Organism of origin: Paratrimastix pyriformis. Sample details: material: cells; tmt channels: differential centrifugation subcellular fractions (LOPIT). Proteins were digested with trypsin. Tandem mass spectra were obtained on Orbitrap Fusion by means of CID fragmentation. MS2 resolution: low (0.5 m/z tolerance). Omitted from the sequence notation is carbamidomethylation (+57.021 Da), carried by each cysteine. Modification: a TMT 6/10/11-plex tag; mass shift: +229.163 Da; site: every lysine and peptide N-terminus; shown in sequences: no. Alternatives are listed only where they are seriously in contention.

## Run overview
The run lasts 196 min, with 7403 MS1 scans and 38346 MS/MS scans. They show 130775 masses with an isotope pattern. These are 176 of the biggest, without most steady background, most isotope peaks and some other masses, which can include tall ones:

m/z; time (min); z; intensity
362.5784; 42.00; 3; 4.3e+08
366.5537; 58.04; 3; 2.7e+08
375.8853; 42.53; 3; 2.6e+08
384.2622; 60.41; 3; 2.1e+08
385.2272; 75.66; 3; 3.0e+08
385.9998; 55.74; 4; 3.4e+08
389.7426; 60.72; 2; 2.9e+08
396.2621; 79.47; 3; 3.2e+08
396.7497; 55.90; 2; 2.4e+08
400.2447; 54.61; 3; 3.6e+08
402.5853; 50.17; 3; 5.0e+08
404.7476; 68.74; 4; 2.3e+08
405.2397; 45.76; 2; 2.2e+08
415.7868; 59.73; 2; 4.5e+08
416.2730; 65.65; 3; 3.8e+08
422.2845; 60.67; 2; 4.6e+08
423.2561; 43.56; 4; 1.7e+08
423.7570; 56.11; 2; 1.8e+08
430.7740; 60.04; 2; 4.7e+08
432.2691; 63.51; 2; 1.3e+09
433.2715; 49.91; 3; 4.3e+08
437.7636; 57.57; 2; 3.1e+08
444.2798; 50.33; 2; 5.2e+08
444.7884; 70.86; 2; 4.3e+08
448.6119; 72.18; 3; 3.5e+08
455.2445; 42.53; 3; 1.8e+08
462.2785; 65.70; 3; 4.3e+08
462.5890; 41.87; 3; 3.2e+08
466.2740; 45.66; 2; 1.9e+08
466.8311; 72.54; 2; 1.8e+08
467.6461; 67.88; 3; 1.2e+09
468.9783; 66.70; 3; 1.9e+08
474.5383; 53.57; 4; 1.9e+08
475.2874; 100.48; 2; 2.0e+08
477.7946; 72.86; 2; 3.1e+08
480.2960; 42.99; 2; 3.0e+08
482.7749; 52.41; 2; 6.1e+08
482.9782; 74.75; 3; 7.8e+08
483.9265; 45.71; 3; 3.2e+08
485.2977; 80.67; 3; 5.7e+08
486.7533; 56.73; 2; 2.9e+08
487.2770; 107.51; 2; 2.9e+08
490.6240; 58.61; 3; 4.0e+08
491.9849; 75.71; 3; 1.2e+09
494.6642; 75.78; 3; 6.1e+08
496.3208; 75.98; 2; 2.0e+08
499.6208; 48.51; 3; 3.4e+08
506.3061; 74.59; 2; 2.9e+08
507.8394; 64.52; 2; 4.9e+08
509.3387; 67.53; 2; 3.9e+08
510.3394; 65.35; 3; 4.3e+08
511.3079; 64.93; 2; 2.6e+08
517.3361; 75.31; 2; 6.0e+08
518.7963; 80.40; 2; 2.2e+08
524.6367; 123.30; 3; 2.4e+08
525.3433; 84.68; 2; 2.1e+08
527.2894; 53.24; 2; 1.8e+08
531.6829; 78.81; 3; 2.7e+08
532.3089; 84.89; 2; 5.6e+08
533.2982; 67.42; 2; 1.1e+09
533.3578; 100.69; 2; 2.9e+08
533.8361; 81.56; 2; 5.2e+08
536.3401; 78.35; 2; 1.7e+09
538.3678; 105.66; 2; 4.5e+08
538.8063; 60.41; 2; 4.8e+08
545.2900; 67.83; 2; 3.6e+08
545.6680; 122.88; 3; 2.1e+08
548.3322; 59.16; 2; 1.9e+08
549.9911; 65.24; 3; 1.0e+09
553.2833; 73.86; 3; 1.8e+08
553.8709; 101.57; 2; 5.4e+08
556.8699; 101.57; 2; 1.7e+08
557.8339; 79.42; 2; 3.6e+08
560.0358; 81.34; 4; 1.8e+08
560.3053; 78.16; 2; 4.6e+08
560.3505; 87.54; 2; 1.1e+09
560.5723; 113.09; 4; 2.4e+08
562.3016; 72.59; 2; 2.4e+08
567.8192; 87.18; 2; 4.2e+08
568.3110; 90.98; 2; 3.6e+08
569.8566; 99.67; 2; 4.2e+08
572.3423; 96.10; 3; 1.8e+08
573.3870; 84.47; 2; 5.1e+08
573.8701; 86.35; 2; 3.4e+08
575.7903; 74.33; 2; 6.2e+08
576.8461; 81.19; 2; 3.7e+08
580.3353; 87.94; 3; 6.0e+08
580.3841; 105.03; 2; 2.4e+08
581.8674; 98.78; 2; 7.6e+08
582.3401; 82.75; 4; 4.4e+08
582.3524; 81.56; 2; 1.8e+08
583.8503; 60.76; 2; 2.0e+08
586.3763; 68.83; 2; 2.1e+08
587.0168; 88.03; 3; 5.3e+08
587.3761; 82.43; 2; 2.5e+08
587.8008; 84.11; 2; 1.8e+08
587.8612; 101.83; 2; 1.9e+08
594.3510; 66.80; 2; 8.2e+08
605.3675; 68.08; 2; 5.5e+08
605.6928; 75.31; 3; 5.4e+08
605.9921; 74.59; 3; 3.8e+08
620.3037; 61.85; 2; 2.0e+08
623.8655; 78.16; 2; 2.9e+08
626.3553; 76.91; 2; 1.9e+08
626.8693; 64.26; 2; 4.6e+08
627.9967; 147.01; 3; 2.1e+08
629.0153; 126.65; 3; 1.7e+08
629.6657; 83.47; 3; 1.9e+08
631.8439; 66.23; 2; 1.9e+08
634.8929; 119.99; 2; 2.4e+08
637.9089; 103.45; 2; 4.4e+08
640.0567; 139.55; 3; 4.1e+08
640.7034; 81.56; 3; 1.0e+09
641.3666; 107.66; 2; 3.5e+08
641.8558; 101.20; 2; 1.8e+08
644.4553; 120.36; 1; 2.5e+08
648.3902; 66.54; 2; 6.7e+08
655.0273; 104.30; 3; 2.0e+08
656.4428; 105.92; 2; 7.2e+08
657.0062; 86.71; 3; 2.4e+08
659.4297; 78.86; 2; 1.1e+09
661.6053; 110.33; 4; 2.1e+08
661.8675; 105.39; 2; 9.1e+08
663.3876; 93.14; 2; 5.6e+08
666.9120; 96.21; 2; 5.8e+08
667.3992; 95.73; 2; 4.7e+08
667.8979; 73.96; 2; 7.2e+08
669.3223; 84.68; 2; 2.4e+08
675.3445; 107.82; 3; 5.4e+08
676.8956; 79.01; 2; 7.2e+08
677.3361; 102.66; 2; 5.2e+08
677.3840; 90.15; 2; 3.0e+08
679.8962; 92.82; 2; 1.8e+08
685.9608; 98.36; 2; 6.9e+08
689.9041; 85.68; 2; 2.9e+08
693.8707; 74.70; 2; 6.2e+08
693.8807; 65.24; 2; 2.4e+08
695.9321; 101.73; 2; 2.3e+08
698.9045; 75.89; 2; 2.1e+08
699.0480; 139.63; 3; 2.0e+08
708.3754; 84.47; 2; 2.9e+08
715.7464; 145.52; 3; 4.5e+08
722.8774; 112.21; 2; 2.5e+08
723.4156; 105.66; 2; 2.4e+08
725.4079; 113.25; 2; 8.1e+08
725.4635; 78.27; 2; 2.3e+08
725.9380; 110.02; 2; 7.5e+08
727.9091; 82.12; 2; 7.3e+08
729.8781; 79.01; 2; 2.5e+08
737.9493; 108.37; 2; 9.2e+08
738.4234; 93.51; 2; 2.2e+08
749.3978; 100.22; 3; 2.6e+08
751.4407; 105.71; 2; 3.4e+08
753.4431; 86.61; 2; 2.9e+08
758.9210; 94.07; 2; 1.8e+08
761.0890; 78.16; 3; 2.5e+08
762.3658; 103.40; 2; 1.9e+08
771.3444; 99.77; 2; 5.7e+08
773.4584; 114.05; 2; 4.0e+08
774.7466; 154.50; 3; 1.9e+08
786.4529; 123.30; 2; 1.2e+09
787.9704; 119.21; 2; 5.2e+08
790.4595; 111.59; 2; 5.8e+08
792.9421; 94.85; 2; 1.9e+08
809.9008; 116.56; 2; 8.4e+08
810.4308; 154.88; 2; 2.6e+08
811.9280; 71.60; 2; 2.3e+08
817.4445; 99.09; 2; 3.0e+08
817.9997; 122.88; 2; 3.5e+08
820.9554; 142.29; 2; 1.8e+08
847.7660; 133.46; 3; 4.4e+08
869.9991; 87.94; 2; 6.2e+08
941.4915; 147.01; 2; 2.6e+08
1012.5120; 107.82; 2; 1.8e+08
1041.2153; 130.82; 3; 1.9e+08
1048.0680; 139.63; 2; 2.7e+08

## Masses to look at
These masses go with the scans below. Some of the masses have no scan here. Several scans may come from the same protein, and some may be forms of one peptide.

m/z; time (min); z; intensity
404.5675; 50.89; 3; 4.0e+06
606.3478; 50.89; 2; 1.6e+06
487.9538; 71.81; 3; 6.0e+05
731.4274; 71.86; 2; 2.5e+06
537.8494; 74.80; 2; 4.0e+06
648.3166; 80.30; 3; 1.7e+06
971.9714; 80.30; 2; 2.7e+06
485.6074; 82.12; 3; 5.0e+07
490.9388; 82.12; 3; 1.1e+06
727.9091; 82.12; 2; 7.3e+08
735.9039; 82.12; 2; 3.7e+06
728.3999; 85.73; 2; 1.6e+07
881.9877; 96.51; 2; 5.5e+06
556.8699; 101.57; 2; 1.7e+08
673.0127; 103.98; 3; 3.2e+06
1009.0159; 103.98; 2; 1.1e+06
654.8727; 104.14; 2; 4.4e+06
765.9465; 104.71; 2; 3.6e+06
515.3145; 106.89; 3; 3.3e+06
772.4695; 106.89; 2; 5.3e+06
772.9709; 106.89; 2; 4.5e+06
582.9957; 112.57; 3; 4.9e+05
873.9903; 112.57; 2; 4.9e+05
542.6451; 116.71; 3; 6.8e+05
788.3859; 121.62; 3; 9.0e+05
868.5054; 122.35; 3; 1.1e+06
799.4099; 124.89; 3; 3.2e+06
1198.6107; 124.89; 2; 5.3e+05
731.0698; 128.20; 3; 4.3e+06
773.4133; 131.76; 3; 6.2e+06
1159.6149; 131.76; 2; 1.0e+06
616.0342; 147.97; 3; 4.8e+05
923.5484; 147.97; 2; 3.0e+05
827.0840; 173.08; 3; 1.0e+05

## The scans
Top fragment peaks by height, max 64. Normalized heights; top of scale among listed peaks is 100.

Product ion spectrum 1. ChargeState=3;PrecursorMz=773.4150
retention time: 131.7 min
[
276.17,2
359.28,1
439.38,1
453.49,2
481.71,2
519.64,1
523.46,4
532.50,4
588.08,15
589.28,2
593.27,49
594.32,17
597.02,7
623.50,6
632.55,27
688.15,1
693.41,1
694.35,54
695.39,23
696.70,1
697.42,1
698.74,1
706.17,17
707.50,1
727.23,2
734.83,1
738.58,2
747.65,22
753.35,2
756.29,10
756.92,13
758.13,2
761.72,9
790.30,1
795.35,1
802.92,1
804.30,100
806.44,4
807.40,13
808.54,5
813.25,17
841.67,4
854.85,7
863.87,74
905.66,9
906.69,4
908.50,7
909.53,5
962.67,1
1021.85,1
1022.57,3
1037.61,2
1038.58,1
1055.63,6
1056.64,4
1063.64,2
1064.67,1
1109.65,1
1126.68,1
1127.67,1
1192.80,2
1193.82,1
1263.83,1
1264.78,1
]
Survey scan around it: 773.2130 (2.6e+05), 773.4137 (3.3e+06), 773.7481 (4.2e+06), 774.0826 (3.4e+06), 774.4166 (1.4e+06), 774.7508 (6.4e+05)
Call: YVSNLVGTEAFTITPGYTR
P(correct): 0.99
Lower-ranked matches: nothing close
Marked peaks:
588.08	b9-18^2
593.27	y5
594.32	y5+i
597.02	b9^2
623.50	b10-18^2
632.55	b10^2
694.35	y6
695.39	y6+i
706.17	b11^2
747.65	b12-18^2
756.29	b12^2
804.30	b13-18^2 or y15-18^2
806.44	b5
807.40	y7
808.54	y7+i
813.25	b13^2 or y15^2
863.87	b14^2
905.66	b6 or y17-17^2
908.50	y8
909.53	y8+i
1055.63	y9
1056.64	y9+i
1192.80	b9
1193.82	b9+i

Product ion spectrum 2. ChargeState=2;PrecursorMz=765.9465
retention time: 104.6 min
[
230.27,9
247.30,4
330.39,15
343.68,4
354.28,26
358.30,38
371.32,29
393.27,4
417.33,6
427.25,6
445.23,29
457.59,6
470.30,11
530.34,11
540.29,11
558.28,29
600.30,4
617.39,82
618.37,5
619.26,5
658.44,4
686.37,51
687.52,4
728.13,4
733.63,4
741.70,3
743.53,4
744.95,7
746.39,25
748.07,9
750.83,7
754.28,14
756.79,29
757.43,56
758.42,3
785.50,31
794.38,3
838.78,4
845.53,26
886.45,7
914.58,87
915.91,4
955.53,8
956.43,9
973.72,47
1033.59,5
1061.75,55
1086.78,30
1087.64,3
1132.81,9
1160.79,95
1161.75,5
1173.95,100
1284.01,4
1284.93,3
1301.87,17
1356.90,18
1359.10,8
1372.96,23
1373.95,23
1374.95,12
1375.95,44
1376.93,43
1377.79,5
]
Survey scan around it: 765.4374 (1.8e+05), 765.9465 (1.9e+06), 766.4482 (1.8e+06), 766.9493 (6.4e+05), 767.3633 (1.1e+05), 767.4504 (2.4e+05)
Call: QSIQVEFVPVR
P(correct): 0.99
Lower-ranked matches: nothing close
Marked peaks:
330.39	a1
354.28	y3-17
358.30	b1
371.32	y3
417.33	a2
427.25	b2-18
445.23	b2
470.30	y4
530.34	a3
540.29	b3-18
558.28	b3
600.30	y5-17
617.39	y5
618.37	y5+i
658.44	a4
686.37	b4
687.52	b4+i
746.39	y6
757.43	parent-18^2
785.50	b5
845.53	y7
914.58	b6
955.53	y8-18
973.72	y8
1033.59	a7
1061.75	b7
1086.78	y9
1087.64	y9+i
1132.81	a8
1160.79	b8
1161.75	b8+i
1173.95	y10
1356.90	b10

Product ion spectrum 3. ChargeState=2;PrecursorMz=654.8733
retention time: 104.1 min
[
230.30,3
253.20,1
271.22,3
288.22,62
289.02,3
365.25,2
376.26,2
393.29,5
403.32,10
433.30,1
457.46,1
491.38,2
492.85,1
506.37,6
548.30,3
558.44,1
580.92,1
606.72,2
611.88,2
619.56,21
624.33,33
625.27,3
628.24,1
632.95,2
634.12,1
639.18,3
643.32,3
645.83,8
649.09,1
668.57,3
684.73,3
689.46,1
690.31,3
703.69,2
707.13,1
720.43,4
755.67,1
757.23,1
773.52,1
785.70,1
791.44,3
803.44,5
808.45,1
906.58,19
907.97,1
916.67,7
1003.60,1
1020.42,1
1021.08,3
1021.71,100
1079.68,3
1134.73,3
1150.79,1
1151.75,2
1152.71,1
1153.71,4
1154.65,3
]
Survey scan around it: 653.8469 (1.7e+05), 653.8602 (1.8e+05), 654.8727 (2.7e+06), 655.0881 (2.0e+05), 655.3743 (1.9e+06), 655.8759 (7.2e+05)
Call: YLLTADDLR
P(correct): 0.99
Lower-ranked matches: nothing close
Marked peaks:
271.22	y2-17
288.22	y2
393.29	b1
403.32	y3
506.37	b2
619.56	b3
645.83	parent-18^2
690.31	y6
720.43	b4
791.44	b5
803.44	y7
906.58	b6
916.67	y8
1021.71	b7
1134.73	b8

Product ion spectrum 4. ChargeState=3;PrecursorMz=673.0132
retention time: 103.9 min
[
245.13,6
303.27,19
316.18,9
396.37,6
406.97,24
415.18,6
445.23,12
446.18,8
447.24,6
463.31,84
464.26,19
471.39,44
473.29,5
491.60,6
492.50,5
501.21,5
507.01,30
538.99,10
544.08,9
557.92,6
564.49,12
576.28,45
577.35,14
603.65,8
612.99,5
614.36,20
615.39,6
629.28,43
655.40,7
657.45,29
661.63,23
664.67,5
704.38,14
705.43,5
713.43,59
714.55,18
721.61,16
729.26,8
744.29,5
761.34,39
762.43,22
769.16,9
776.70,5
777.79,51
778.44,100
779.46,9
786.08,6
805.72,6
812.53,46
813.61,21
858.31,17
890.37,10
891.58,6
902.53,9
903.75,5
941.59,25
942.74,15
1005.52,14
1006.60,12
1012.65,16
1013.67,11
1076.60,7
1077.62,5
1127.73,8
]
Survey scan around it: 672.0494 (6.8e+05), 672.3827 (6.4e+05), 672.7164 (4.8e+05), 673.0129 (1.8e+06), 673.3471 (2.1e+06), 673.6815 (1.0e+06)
Call: IDGVVVEADEGQLCQR
P(correct): 0.99
Lower-ranked matches: nothing close
Marked peaks:
303.27	y2
406.97	b6^2
445.23	y3-18
463.31	y3
464.26	y3+i
471.39	b7^2
507.01	b8^2
538.99	y9^2
564.49	b9^2
576.28	y4
577.35	y4+i
603.65	y10^2
614.36	b4
615.39	b4+i
629.28	b10^2
657.45	b11^2
704.38	y5
705.43	y5+i
713.43	b5
714.55	b5+i
721.61	b12^2
744.29	y6-17
761.34	y6
762.43	y6+i
769.16	b13-18^2
777.79	b13^2
812.53	b6
813.61	b6+i
858.31	b14^2
890.37	y7
941.59	b7
942.74	b7+i
1005.52	y8
1012.65	b8
1013.67	b8+i
1076.60	y9
1077.62	y9+i
1127.73	b9

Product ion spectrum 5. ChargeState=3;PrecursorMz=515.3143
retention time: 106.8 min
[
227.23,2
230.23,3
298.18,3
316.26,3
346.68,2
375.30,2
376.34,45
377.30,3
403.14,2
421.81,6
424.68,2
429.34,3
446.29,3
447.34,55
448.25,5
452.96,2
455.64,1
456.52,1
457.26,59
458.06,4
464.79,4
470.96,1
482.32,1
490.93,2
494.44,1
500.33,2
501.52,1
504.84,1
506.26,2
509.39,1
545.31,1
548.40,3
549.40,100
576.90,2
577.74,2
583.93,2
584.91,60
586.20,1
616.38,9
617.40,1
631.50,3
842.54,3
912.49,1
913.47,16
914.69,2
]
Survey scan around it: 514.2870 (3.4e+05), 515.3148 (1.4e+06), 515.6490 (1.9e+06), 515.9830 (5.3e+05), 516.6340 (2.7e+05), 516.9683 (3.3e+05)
Call: AMLAPEALAAK
P(correct): 0.99
Lower-ranked matches: nothing close
Marked peaks:
316.26	y4^2
376.34	y1
377.30	y1+i
421.81	b6^2
429.34	y2-18
447.34	y2
457.26	b7^2
464.79	y7^2
549.40	b9^2
584.91	b10^2
616.38	b4
617.40	b4+i
631.50	y4
842.54	b6
913.47	b7

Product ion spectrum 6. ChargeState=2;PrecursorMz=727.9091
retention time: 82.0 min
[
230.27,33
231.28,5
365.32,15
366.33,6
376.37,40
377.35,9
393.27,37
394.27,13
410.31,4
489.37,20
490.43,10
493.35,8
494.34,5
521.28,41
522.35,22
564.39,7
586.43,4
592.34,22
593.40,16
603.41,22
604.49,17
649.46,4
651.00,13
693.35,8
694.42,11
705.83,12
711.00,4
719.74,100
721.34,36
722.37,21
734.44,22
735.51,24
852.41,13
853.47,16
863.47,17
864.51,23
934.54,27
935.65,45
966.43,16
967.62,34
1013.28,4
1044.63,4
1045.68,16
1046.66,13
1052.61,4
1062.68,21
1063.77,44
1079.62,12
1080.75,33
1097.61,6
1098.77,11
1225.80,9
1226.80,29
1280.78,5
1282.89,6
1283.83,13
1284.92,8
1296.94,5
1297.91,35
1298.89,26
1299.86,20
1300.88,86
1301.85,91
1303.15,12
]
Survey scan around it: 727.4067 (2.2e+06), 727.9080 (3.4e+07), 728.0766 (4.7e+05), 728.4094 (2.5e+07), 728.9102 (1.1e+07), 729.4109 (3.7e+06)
Call: YQAEMNLK
P(correct): 0.99
Lower-ranked matches: nothing close
Marked peaks:
365.32	a1
376.37	y1
377.35	y1+i
393.27	b1
394.27	b1+i
489.37	y2
493.35	a2
521.28	b2
564.39	a3
586.43	y3-17
592.34	b3
603.41	y3
693.35	a4
719.74	parent-17^2
721.34	b4
722.37	b4+i
734.44	y4
852.41	b5
863.47	y5
934.54	y6
966.43	b6
1044.63	y7-18
1062.68	y7
1079.62	b7

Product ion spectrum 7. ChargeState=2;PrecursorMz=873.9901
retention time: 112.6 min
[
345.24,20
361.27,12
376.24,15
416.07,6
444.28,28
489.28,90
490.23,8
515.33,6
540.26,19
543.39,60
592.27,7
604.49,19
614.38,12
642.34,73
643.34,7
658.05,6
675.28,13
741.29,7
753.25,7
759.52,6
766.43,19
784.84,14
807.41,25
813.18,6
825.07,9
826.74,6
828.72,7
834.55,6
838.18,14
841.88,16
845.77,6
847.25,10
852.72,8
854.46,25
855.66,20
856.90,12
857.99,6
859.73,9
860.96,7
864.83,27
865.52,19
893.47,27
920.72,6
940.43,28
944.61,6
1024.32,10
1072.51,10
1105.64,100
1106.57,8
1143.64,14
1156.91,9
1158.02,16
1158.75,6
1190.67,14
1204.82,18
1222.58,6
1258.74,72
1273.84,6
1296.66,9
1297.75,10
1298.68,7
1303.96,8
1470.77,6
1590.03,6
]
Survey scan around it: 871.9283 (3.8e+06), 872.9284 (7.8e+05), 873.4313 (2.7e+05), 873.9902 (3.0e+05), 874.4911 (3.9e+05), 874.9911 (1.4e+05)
Call: DVVVPDSMADLK
P(correct): 0.99
Lower-ranked matches: nothing close
Marked peaks:
345.24	b1
376.24	y1
444.28	b2
489.28	y2
490.23	y2+i
515.33	a3
543.39	b3
604.49	y3
614.38	a4
642.34	b4
643.34	b4+i
675.28	y4
854.46	b6
864.83	parent-18^2
893.47	y6
1072.51	b8
1105.64	y8
1106.57	y8+i
1143.64	b9
1204.82	y9
1258.74	b10
1303.96	y10

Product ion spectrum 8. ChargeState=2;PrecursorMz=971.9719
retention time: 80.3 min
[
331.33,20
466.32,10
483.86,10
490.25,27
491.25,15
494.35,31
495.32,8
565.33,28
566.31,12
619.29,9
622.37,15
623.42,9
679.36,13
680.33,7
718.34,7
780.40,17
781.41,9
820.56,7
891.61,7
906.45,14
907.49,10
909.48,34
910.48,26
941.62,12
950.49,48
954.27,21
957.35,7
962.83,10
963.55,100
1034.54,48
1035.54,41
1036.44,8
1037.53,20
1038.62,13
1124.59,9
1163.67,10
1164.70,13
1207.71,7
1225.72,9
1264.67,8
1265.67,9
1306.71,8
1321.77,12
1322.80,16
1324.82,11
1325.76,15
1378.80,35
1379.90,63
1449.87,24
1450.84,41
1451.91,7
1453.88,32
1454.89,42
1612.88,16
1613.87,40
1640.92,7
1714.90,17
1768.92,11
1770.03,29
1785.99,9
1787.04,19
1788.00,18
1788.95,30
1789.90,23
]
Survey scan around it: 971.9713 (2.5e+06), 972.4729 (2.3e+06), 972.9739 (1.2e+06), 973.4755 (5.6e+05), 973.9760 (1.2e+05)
Call: TYAGGTEGASTVEWER
P(correct): 0.99
Lower-ranked matches: nothing close
Marked peaks:
331.33	b1
466.32	a2
490.25	y3
494.35	b2
495.32	b2+i
565.33	b3
566.31	b3+i
619.29	y4
622.37	b4
679.36	b5
680.33	b5+i
718.34	y5
780.40	b6
781.41	b6+i
891.61	b7-18
906.45	y7
907.49	y7+i
909.48	b7
962.83	parent-18^2
1034.54	y9
1037.53	b9
1038.62	b9+i
1124.59	b10
1163.67	y10
1207.71	b11-18
1225.72	b11
1264.67	y11
1306.71	b12-18
1321.77	y12
1324.82	b12
1378.80	y13
1453.88	b13
1612.88	y15
1768.92	b15

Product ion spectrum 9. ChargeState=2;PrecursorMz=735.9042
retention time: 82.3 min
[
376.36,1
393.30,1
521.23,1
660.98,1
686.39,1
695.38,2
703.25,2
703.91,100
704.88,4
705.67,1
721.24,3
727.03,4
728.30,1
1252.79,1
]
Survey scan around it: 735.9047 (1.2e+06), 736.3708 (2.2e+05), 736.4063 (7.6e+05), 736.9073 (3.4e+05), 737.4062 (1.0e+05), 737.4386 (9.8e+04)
Compared with scan 6, the neutral mass is about 15.99 Da heavier. Shared peaks include that scan's b1, b4 and y1.
Call: YQAEM[Oxidation]NLK
P(correct): 0.99
Lower-ranked matches: nothing close
Marked peaks:
376.36	y1
393.30	b1
721.24	b4
727.03	parent-18^2

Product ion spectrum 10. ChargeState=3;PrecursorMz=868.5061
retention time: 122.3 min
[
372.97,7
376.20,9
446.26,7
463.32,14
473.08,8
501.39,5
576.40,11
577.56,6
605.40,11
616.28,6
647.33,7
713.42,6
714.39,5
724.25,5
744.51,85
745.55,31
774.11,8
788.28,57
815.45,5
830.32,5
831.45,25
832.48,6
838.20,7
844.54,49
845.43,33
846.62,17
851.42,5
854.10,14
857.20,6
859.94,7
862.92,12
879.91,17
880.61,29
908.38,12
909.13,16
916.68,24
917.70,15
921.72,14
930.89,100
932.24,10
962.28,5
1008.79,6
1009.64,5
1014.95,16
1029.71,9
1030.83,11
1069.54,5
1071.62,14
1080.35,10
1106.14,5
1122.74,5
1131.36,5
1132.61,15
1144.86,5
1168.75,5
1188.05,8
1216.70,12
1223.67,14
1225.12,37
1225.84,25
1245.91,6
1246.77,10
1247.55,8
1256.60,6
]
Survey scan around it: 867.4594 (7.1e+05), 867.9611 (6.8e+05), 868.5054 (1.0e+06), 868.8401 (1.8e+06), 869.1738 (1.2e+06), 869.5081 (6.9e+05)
Call: SEVALRPMLGYQLATPALSK
P(correct): 0.99
Lower-ranked matches: nothing close
Marked peaks:
372.97	y5^2
376.20	y1
463.32	y2
576.40	y3
616.28	b4
647.33	y4
724.25	b11^2
744.51	y5
745.55	y5+i
788.28	b12^2
844.54	b13^2
859.94	y14^2
862.92	parent-18^3
879.91	b14^2
916.68	y7
917.70	y7+i
921.72	b15-18^2
930.89	b15^2
1014.95	b17^2
1029.71	y8

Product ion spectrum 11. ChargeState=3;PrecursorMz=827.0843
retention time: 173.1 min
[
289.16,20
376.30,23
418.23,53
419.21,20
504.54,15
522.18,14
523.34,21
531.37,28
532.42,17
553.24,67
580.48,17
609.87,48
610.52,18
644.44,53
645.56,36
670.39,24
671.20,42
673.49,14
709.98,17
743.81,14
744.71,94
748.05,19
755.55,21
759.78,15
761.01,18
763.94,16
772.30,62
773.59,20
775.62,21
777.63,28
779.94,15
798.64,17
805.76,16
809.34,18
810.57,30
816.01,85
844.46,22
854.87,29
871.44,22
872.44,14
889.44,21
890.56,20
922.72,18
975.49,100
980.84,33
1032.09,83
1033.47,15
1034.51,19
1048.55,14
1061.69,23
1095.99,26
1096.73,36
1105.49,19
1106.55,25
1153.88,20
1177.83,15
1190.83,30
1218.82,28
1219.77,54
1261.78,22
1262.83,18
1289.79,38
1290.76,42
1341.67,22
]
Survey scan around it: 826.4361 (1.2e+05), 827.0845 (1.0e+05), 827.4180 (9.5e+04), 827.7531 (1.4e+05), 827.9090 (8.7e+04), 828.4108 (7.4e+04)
Call: GEMTEEQALAEW[Trp->Kynurenin]VQILEGGR
P(correct): 0.90
Lower-ranked matches: nothing close
Marked peaks:
289.16	y3
418.23	y4
419.21	y4+i
531.37	y5
644.44	y6
709.98	b11^2
755.55	y7-17
772.30	y7
777.63	b5
854.87	b13^2
871.44	y8
872.44	y8+i
1034.51	b7
1061.69	y9
1105.49	b8
1190.83	y10
1218.82	b9
1261.78	y11
1262.83	y11+i
1289.79	b10

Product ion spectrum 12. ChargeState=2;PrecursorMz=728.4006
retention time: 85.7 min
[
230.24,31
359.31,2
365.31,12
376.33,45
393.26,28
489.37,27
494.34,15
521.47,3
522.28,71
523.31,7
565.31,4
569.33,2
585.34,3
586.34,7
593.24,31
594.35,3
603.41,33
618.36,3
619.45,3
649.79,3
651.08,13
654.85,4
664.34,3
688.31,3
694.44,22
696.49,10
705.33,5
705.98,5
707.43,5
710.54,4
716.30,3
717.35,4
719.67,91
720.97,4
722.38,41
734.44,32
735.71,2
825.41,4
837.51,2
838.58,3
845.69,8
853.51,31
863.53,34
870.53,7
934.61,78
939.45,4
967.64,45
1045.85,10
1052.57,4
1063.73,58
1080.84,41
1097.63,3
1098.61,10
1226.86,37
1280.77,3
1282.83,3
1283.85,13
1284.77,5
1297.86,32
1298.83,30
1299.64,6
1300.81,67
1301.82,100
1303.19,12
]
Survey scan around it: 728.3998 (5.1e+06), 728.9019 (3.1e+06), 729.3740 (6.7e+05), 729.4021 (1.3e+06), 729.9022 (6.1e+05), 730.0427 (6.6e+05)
Against scan 6, this peptide measures about 0.98 Da heavier. Recurring here: scan 6's b1, y1, y2, y3, y4, y5 and y6.
Call: YQ[Deamidated]AEMNLK
P(correct): 0.99
Lower-ranked matches: nothing close
Marked peaks:
359.31	y1-17
365.31	a1
376.33	y1
393.26	b1
489.37	y2
494.34	a2
522.28	b2
523.31	b2+i
565.31	a3
585.34	y3-18
586.34	y3-17
593.24	b3
594.35	b3+i
603.41	y3
694.44	a4
705.33	b4-17
717.35	y4-17
719.67	parent-18^2
722.38	b4
734.44	y4
825.41	a5
853.51	b5
863.53	y5
934.61	y6
939.45	a6
1052.57	a7
1063.73	y7

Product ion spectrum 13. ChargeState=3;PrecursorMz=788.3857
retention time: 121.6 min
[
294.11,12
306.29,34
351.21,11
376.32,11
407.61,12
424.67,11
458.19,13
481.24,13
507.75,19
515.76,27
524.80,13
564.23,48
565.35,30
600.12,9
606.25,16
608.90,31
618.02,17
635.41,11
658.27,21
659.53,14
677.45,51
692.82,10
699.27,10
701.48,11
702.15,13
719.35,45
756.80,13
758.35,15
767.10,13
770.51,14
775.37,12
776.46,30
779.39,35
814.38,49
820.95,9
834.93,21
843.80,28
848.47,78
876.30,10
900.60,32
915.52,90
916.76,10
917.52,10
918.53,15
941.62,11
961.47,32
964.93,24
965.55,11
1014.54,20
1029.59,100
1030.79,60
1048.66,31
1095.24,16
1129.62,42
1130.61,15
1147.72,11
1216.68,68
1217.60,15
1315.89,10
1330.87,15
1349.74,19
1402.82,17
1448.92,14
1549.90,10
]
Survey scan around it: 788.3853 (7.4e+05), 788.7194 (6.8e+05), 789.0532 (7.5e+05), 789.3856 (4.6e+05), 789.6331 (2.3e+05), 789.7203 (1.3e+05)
Call: DCTIELSVSDVTHLEEMR
P(correct): 0.99
Lower-ranked matches: nothing close
Marked peaks:
306.29	y2
564.23	y4
606.25	b3
608.90	y10^2
618.02	b9^2
658.27	y11^2
677.45	y5
701.48	b4-18
702.15	y12^2
719.35	b4
758.35	y13^2
775.37	b12^2
814.38	y6
848.47	b5
900.60	b14^2
915.52	y7
961.47	b6
964.93	b15^2
1014.54	y8
1029.59	b16^2
1048.66	b7
1095.24	b17^2
1129.62	y9
1130.61	y9+i
1147.72	b8
1216.68	y10
1217.60	y10+i
1349.74	b10
1402.82	y12
1448.92	b11
1549.90	b12

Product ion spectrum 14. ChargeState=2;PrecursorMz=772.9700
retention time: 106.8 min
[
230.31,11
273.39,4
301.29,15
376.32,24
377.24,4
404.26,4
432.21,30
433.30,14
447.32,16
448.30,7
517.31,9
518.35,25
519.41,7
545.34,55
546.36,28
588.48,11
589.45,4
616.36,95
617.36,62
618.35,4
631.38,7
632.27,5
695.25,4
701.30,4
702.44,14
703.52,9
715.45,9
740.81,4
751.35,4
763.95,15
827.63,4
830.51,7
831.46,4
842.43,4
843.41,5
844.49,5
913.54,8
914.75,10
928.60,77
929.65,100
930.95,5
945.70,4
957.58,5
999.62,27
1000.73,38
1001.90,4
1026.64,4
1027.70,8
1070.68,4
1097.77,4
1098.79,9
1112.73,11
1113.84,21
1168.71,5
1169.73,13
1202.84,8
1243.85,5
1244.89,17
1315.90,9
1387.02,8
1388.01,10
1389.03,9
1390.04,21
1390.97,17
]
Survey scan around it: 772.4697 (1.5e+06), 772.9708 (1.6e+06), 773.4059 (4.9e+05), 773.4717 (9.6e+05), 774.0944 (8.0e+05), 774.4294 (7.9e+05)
Call: AMLAPEALAAK at M+1
P(correct): 0.99
Lower-ranked matches: nothing close
Marked peaks:
301.29	b1
376.32	y1
377.24	y1+i
404.26	a2
432.21	b2
447.32	y2
517.31	a3
518.35	y3
519.41	y3+i
545.34	b3
588.48	a4
616.36	b4
631.38	y4
702.44	y5
842.43	b6
913.54	b7
928.60	y7
999.62	y8
1026.64	b8
1097.77	b9
1112.73	y9
1168.71	b10
1243.85	y10

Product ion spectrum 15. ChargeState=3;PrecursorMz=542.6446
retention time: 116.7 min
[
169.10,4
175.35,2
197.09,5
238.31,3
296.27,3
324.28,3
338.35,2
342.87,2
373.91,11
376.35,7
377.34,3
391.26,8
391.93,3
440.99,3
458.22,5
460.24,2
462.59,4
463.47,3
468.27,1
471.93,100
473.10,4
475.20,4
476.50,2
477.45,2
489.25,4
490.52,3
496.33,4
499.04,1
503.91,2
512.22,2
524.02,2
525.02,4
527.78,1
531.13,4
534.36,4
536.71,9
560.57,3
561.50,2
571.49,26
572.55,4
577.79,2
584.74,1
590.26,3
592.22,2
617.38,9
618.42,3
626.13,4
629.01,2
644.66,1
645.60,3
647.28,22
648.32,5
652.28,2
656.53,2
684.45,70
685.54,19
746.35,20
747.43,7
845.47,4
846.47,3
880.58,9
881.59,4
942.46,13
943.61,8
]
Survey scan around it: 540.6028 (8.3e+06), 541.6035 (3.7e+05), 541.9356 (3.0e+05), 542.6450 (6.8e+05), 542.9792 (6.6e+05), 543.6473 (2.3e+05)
Call: LDLIPVVGDHYR
P(correct): 0.99
Lower-ranked matches: nothing close
Marked peaks:
324.28	y5^2
373.91	y6^2
391.26	b5^2
471.93	y8^2
475.20	y3
536.71	parent-18^3
571.49	b3
572.55	b3+i
590.26	y4
647.28	y5
648.32	y5+i
684.45	b4
685.54	b4+i
746.35	y6
747.43	y6+i
845.47	y7
846.47	y7+i
880.58	b6
881.59	b6+i
942.46	y8
943.61	y8+i

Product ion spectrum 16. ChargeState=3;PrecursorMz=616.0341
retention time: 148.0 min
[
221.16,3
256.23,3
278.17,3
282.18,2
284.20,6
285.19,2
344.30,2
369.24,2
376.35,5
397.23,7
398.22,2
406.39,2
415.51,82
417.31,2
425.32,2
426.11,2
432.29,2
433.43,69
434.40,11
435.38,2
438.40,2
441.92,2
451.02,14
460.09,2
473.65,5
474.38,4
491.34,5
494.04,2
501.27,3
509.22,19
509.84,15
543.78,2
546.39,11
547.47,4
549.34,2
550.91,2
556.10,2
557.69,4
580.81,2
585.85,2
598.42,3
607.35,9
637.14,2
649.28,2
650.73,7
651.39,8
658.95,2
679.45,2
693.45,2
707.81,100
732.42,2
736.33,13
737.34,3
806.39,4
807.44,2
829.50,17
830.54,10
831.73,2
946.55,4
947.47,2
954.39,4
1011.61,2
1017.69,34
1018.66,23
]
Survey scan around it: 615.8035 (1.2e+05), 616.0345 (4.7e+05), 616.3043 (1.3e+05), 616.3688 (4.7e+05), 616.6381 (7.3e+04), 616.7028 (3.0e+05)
Call: YTLEPLAPWLGK
P(correct): 0.99
Lower-ranked matches: nothing close
Marked peaks:
376.35	y1
415.51	y5^2
433.43	y2
434.40	y2+i
451.02	y6^2
509.22	b7^2
546.39	y3
547.47	y3+i
556.10	y8^2
607.35	b3
707.81	b10^2
736.33	b4
737.34	b4+i
829.50	y5
830.54	y5+i
946.55	b6
947.47	b6+i
1017.69	b7
1018.66	b7+i

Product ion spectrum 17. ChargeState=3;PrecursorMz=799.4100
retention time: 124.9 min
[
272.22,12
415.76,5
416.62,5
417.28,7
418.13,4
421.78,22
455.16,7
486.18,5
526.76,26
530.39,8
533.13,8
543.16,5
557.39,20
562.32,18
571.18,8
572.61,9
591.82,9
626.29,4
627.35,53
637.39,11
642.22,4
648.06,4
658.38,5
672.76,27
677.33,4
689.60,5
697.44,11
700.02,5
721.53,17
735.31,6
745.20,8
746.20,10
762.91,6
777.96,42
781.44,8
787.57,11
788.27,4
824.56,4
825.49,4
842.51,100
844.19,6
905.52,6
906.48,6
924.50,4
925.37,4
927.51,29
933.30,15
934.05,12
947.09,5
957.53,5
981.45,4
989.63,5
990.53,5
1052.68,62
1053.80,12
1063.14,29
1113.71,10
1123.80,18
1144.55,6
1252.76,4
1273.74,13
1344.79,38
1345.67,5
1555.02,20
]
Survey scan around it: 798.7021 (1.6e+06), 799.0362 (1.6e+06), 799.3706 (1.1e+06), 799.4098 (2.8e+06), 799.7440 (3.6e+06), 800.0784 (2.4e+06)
Call: GEPLATEWCAPIPSTADVPR
P(correct): 0.99
Lower-ranked matches: nothing close
Marked peaks:
272.22	y2
421.78	y8^2
526.76	y10^2
557.39	y5
562.32	y11^2
637.39	b9^2
658.38	y6
672.76	b10^2
697.44	b5
721.53	b11^2
777.96	b12^2
824.56	y8-18
825.49	y8-17
842.51	y8
927.51	b7
947.09	b16-18^2
1052.68	y10
1053.80	y10+i
1063.14	b18^2
1113.71	b8
1123.80	y11
1273.74	b9
1344.79	b10
1345.67	b10+i
1555.02	b12

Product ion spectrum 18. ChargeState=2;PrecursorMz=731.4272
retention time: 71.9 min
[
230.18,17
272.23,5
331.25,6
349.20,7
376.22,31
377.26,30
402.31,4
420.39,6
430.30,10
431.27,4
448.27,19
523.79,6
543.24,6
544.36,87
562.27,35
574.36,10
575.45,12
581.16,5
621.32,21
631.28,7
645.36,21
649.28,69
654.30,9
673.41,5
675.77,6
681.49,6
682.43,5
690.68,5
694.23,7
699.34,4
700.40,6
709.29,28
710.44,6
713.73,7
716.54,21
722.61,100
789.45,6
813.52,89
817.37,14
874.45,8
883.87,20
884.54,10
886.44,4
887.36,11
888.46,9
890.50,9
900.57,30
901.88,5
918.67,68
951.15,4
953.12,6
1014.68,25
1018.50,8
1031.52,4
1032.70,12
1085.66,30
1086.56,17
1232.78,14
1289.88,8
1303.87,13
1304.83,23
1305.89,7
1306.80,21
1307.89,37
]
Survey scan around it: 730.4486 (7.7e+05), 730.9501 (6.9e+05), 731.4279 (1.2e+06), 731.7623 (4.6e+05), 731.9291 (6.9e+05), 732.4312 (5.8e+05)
Call: FANSPATPAK
P(correct): 0.99
Lower-ranked matches: nothing close
Marked peaks:
349.20	a1
376.22	y1
420.39	a2
430.30	b2-18 or y2-17
448.27	b2
543.24	y9^2
544.36	y3
562.27	b3
621.32	a4
631.28	b4-18
645.36	y4
649.28	b4
699.34	y5-17
716.54	y5
722.61	parent-18^2
789.45	a6
813.52	y6
817.37	b6
890.50	a7
900.57	y7
918.67	b7
1014.68	y8
1085.66	y9

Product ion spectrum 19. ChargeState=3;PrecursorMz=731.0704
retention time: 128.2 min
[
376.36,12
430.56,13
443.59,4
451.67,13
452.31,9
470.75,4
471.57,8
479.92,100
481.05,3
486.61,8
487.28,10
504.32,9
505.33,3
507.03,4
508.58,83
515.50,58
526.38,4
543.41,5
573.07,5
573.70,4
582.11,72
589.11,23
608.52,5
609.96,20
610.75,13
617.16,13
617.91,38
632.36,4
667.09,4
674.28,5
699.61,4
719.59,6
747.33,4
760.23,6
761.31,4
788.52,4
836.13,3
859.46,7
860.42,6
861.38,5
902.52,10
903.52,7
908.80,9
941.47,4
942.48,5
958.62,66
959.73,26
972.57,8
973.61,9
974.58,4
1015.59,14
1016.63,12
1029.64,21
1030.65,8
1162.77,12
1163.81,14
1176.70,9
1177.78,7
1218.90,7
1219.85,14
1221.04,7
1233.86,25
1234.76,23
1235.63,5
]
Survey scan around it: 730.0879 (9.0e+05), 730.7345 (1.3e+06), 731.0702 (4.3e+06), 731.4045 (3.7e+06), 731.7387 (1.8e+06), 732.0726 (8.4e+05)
Call: SLLMNNLFAPNDQQK
P(correct): 0.99
Lower-ranked matches: nothing close
Marked peaks:
376.36	y1
479.92	y6^2
504.32	y2
505.33	y2+i
508.58	b7^2
515.50	a3 or y7^2
543.41	b3
582.11	b8^2
589.11	y8^2
608.52	b9-18^2
632.36	y3
788.52	b5
902.52	b6
908.80	b14^2
958.62	y6
959.73	y6+i
1015.59	b7
1029.64	y7
1030.65	y7+i
1162.77	b8
1176.70	y8
1177.78	y8+i
1233.86	b9
1234.76	b9+i

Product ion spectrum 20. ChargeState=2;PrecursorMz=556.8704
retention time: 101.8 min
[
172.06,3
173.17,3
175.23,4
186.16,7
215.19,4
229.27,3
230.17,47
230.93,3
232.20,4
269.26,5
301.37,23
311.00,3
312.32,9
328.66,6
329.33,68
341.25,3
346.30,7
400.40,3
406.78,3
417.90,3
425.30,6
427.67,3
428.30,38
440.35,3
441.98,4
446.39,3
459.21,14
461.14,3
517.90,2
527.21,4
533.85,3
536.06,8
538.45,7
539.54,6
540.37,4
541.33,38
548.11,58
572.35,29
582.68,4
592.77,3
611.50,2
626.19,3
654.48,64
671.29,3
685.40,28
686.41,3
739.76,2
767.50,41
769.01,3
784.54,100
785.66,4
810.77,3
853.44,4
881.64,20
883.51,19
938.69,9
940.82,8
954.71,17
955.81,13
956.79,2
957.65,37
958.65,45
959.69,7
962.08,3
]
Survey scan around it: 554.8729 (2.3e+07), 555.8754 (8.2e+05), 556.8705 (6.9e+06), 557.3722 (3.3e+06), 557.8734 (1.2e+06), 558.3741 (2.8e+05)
Call: VVILLNGR
P(correct): 0.99
Lower-ranked matches: nothing close
Marked peaks:
175.23	y1
215.19	y2-17
230.17	y4^2
232.20	y2
301.37	a1
329.33	b1
346.30	y3
400.40	a2
428.30	b2
459.21	y4
541.33	b3
548.11	parent-18^2
572.35	y5
654.48	b4
685.40	y6
686.41	y6+i
767.50	b5
784.54	y7
785.66	y7+i
881.64	b6
938.69	b7

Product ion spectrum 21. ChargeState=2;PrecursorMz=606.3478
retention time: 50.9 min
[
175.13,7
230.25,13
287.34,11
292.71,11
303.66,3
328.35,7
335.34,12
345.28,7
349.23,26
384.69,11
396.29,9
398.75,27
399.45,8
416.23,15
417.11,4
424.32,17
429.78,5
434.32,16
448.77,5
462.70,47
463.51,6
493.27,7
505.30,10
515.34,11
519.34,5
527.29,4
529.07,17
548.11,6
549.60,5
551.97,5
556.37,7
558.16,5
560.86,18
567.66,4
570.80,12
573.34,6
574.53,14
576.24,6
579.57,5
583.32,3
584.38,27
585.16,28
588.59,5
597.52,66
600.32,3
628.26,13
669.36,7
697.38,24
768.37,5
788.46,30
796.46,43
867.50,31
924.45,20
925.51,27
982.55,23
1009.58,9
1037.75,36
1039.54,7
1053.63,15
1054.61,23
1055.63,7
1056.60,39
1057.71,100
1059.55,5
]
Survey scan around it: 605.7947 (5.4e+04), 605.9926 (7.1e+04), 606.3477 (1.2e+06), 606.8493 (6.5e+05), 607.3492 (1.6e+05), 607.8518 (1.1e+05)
Call: GHCLVAGIR
P(correct): 0.99
Lower-ranked matches: nothing close
Marked peaks:
175.13	y1
287.34	b1
345.28	y3
349.23	b4^2
396.29	a2
398.75	b5^2
416.23	y4
417.11	y4+i
424.32	b2
434.32	b6^2
462.70	b7^2
515.34	y5
519.34	b8^2
556.37	a3
584.38	b3
597.52	parent-18^2
669.36	a4
697.38	b4
788.46	y7
796.46	b5
867.50	b6
924.45	b7
925.51	y8
1009.58	a8
1037.75	b8

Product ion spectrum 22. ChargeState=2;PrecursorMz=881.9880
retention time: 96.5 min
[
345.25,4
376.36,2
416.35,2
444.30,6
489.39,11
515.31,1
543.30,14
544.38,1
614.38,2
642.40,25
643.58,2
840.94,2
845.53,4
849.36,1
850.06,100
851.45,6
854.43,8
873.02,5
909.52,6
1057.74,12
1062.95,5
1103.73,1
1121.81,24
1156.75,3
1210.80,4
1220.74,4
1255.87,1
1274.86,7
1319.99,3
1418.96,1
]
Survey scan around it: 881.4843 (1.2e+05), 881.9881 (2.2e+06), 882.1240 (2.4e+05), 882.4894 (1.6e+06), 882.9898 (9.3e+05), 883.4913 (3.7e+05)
Compared with scan 7, this peptide measures about 16.00 Da heavier. Recurring here: that scan's b1, b2, b3, b4, b6, y1 and y2. Shifted by that mass: that scan's b10 to 1274.86, y6 to 909.52, y8 to 1121.81, y9 to 1220.74, y10 to 1319.99.
Call: DVVVPDSM[Oxidation]ADLK
P(correct): 0.99
Lower-ranked matches: nothing close
Marked peaks:
345.25	b1
376.36	y1
416.35	a2
444.30	b2
489.39	y2
515.31	a3
543.30	b3
544.38	b3+i
614.38	a4
642.40	b4
643.58	b4+i
854.43	b6
873.02	parent-18^2
909.52	y6
1121.81	y8
1220.74	y9
1274.86	b10
1319.99	y10

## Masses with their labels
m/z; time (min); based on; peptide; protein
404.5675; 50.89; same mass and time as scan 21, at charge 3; GHCLVAGIR; 60S ribosomal protein RL27 (A0ABQ8UVH3)
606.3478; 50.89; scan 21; GHCLVAGIR; 60S ribosomal protein RL27 (A0ABQ8UVH3)
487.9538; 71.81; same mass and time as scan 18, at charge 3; FANSPATPAK; Microtubule-associated protein (A0ABQ8UT06)
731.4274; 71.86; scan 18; FANSPATPAK; Microtubule-associated protein (A0ABQ8UT06)
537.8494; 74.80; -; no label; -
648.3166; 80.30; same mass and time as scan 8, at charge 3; TYAGGTEGASTVEWER; Microtubule-associated protein (A0ABQ8UT06)
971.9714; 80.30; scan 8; TYAGGTEGASTVEWER; Microtubule-associated protein (A0ABQ8UT06)
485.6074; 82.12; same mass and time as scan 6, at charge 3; YQAEMNLK; 60S ribosomal protein RL27 (A0ABQ8UVH3)
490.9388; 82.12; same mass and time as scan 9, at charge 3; YQAEM[Oxidation]NLK; 60S ribosomal protein RL27 (A0ABQ8UVH3)
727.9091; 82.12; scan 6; YQAEMNLK; 60S ribosomal protein RL27 (A0ABQ8UVH3)
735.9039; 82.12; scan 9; YQAEM[Oxidation]NLK; 60S ribosomal protein RL27 (A0ABQ8UVH3)
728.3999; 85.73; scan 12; YQ[Deamidated]AEMNLK; 60S ribosomal protein RL27 (A0ABQ8UVH3)
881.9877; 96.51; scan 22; DVVVPDSM[Oxidation]ADLK; 60S ribosomal protein RL27 (A0ABQ8UVH3)
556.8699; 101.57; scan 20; VVILLNGR; 60S ribosomal protein RL27 (A0ABQ8UVH3)
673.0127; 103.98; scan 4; IDGVVVEADEGQLCQR; Microtubule-associated protein (A0ABQ8UT06)
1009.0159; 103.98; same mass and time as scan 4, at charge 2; IDGVVVEADEGQLCQR; Microtubule-associated protein (A0ABQ8UT06)
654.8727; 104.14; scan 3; YLLTADDLR; Microtubule-associated protein (A0ABQ8UT06)
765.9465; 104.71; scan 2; QSIQVEFVPVR; Microtubule-associated protein (A0ABQ8UT06)
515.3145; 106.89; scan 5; AMLAPEALAAK; Narbonolide/10-deoxymethynolide synthase PikA1 (A0ABQ8U9J5)
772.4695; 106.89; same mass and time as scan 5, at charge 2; AMLAPEALAAK; Narbonolide/10-deoxymethynolide synthase PikA1 (A0ABQ8U9J5)
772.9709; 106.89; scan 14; AMLAPEALAAK at M+1; Narbonolide/10-deoxymethynolide synthase PikA1 (A0ABQ8U9J5)
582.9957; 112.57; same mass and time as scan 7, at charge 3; DVVVPDSMADLK; 60S ribosomal protein RL27 (A0ABQ8UVH3)
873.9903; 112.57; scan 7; DVVVPDSMADLK; 60S ribosomal protein RL27 (A0ABQ8UVH3)
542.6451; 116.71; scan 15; LDLIPVVGDHYR; Narbonolide/10-deoxymethynolide synthase PikA1 (A0ABQ8U9J5)
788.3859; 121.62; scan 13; DCTIELSVSDVTHLEEMR; Narbonolide/10-deoxymethynolide synthase PikA1 (A0ABQ8U9J5)
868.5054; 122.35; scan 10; SEVALRPMLGYQLATPALSK; Narbonolide/10-deoxymethynolide synthase PikA1 (A0ABQ8U9J5)
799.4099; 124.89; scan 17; GEPLATEWCAPIPSTADVPR; Microtubule-associated protein (A0ABQ8UT06)
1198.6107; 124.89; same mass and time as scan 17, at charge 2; GEPLATEWCAPIPSTADVPR; Microtubule-associated protein (A0ABQ8UT06)
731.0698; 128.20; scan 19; SLLMNNLFAPNDQQK; Narbonolide/10-deoxymethynolide synthase PikA1 (A0ABQ8U9J5)
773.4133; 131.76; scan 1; YVSNLVGTEAFTITPGYTR; Narbonolide/10-deoxymethynolide synthase PikA1 (A0ABQ8U9J5)
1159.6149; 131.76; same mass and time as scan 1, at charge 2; YVSNLVGTEAFTITPGYTR; Narbonolide/10-deoxymethynolide synthase PikA1 (A0ABQ8U9J5)
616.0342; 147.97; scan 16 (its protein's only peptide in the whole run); YTLEPLAPWLGK; Conserved oligomeric Golgi complex subunit 3 (COG3) (A0ABQ8UBF4) (rests on one peptide)
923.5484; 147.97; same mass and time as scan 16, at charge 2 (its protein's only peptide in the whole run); YTLEPLAPWLGK; Conserved oligomeric Golgi complex subunit 3 (COG3) (A0ABQ8UBF4) (rests on one peptide)
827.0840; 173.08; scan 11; GEMTEEQALAEW[Trp->Kynurenin]VQILEGGR; Calcyphosin protein (A0ABQ8U7I7)

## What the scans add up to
- Scans 1, 5, 10, 13, 14, 15 and 19: 6 peptides of Narbonolide/10-deoxymethynolide synthase PikA1 (PAPYR_8948, A0ABQ8U9J5). These scans cover residues 14924-14943, 15187-15201, 15213-15241, 16040-16058 and 16399-16410 of its 17079 residues.
- Scans 2, 3, 4, 8, 17 and 18: 6 peptides of Microtubule-associated protein (PAPYR_2666, A0ABQ8UT06). These scans cover residues 24-33, 212-227, 478-488, 1389-1408, 1518-1533 and 1552-1560 of its 1735 residues.
- Scans 6, 7, 9, 12, 20, 21 and 22: 4 peptides of 60S ribosomal protein RL27 (PAPYR_1098, A0ABQ8UVH3). These scans cover residues 9-16, 38-46 and 84-103 of its 134 residues.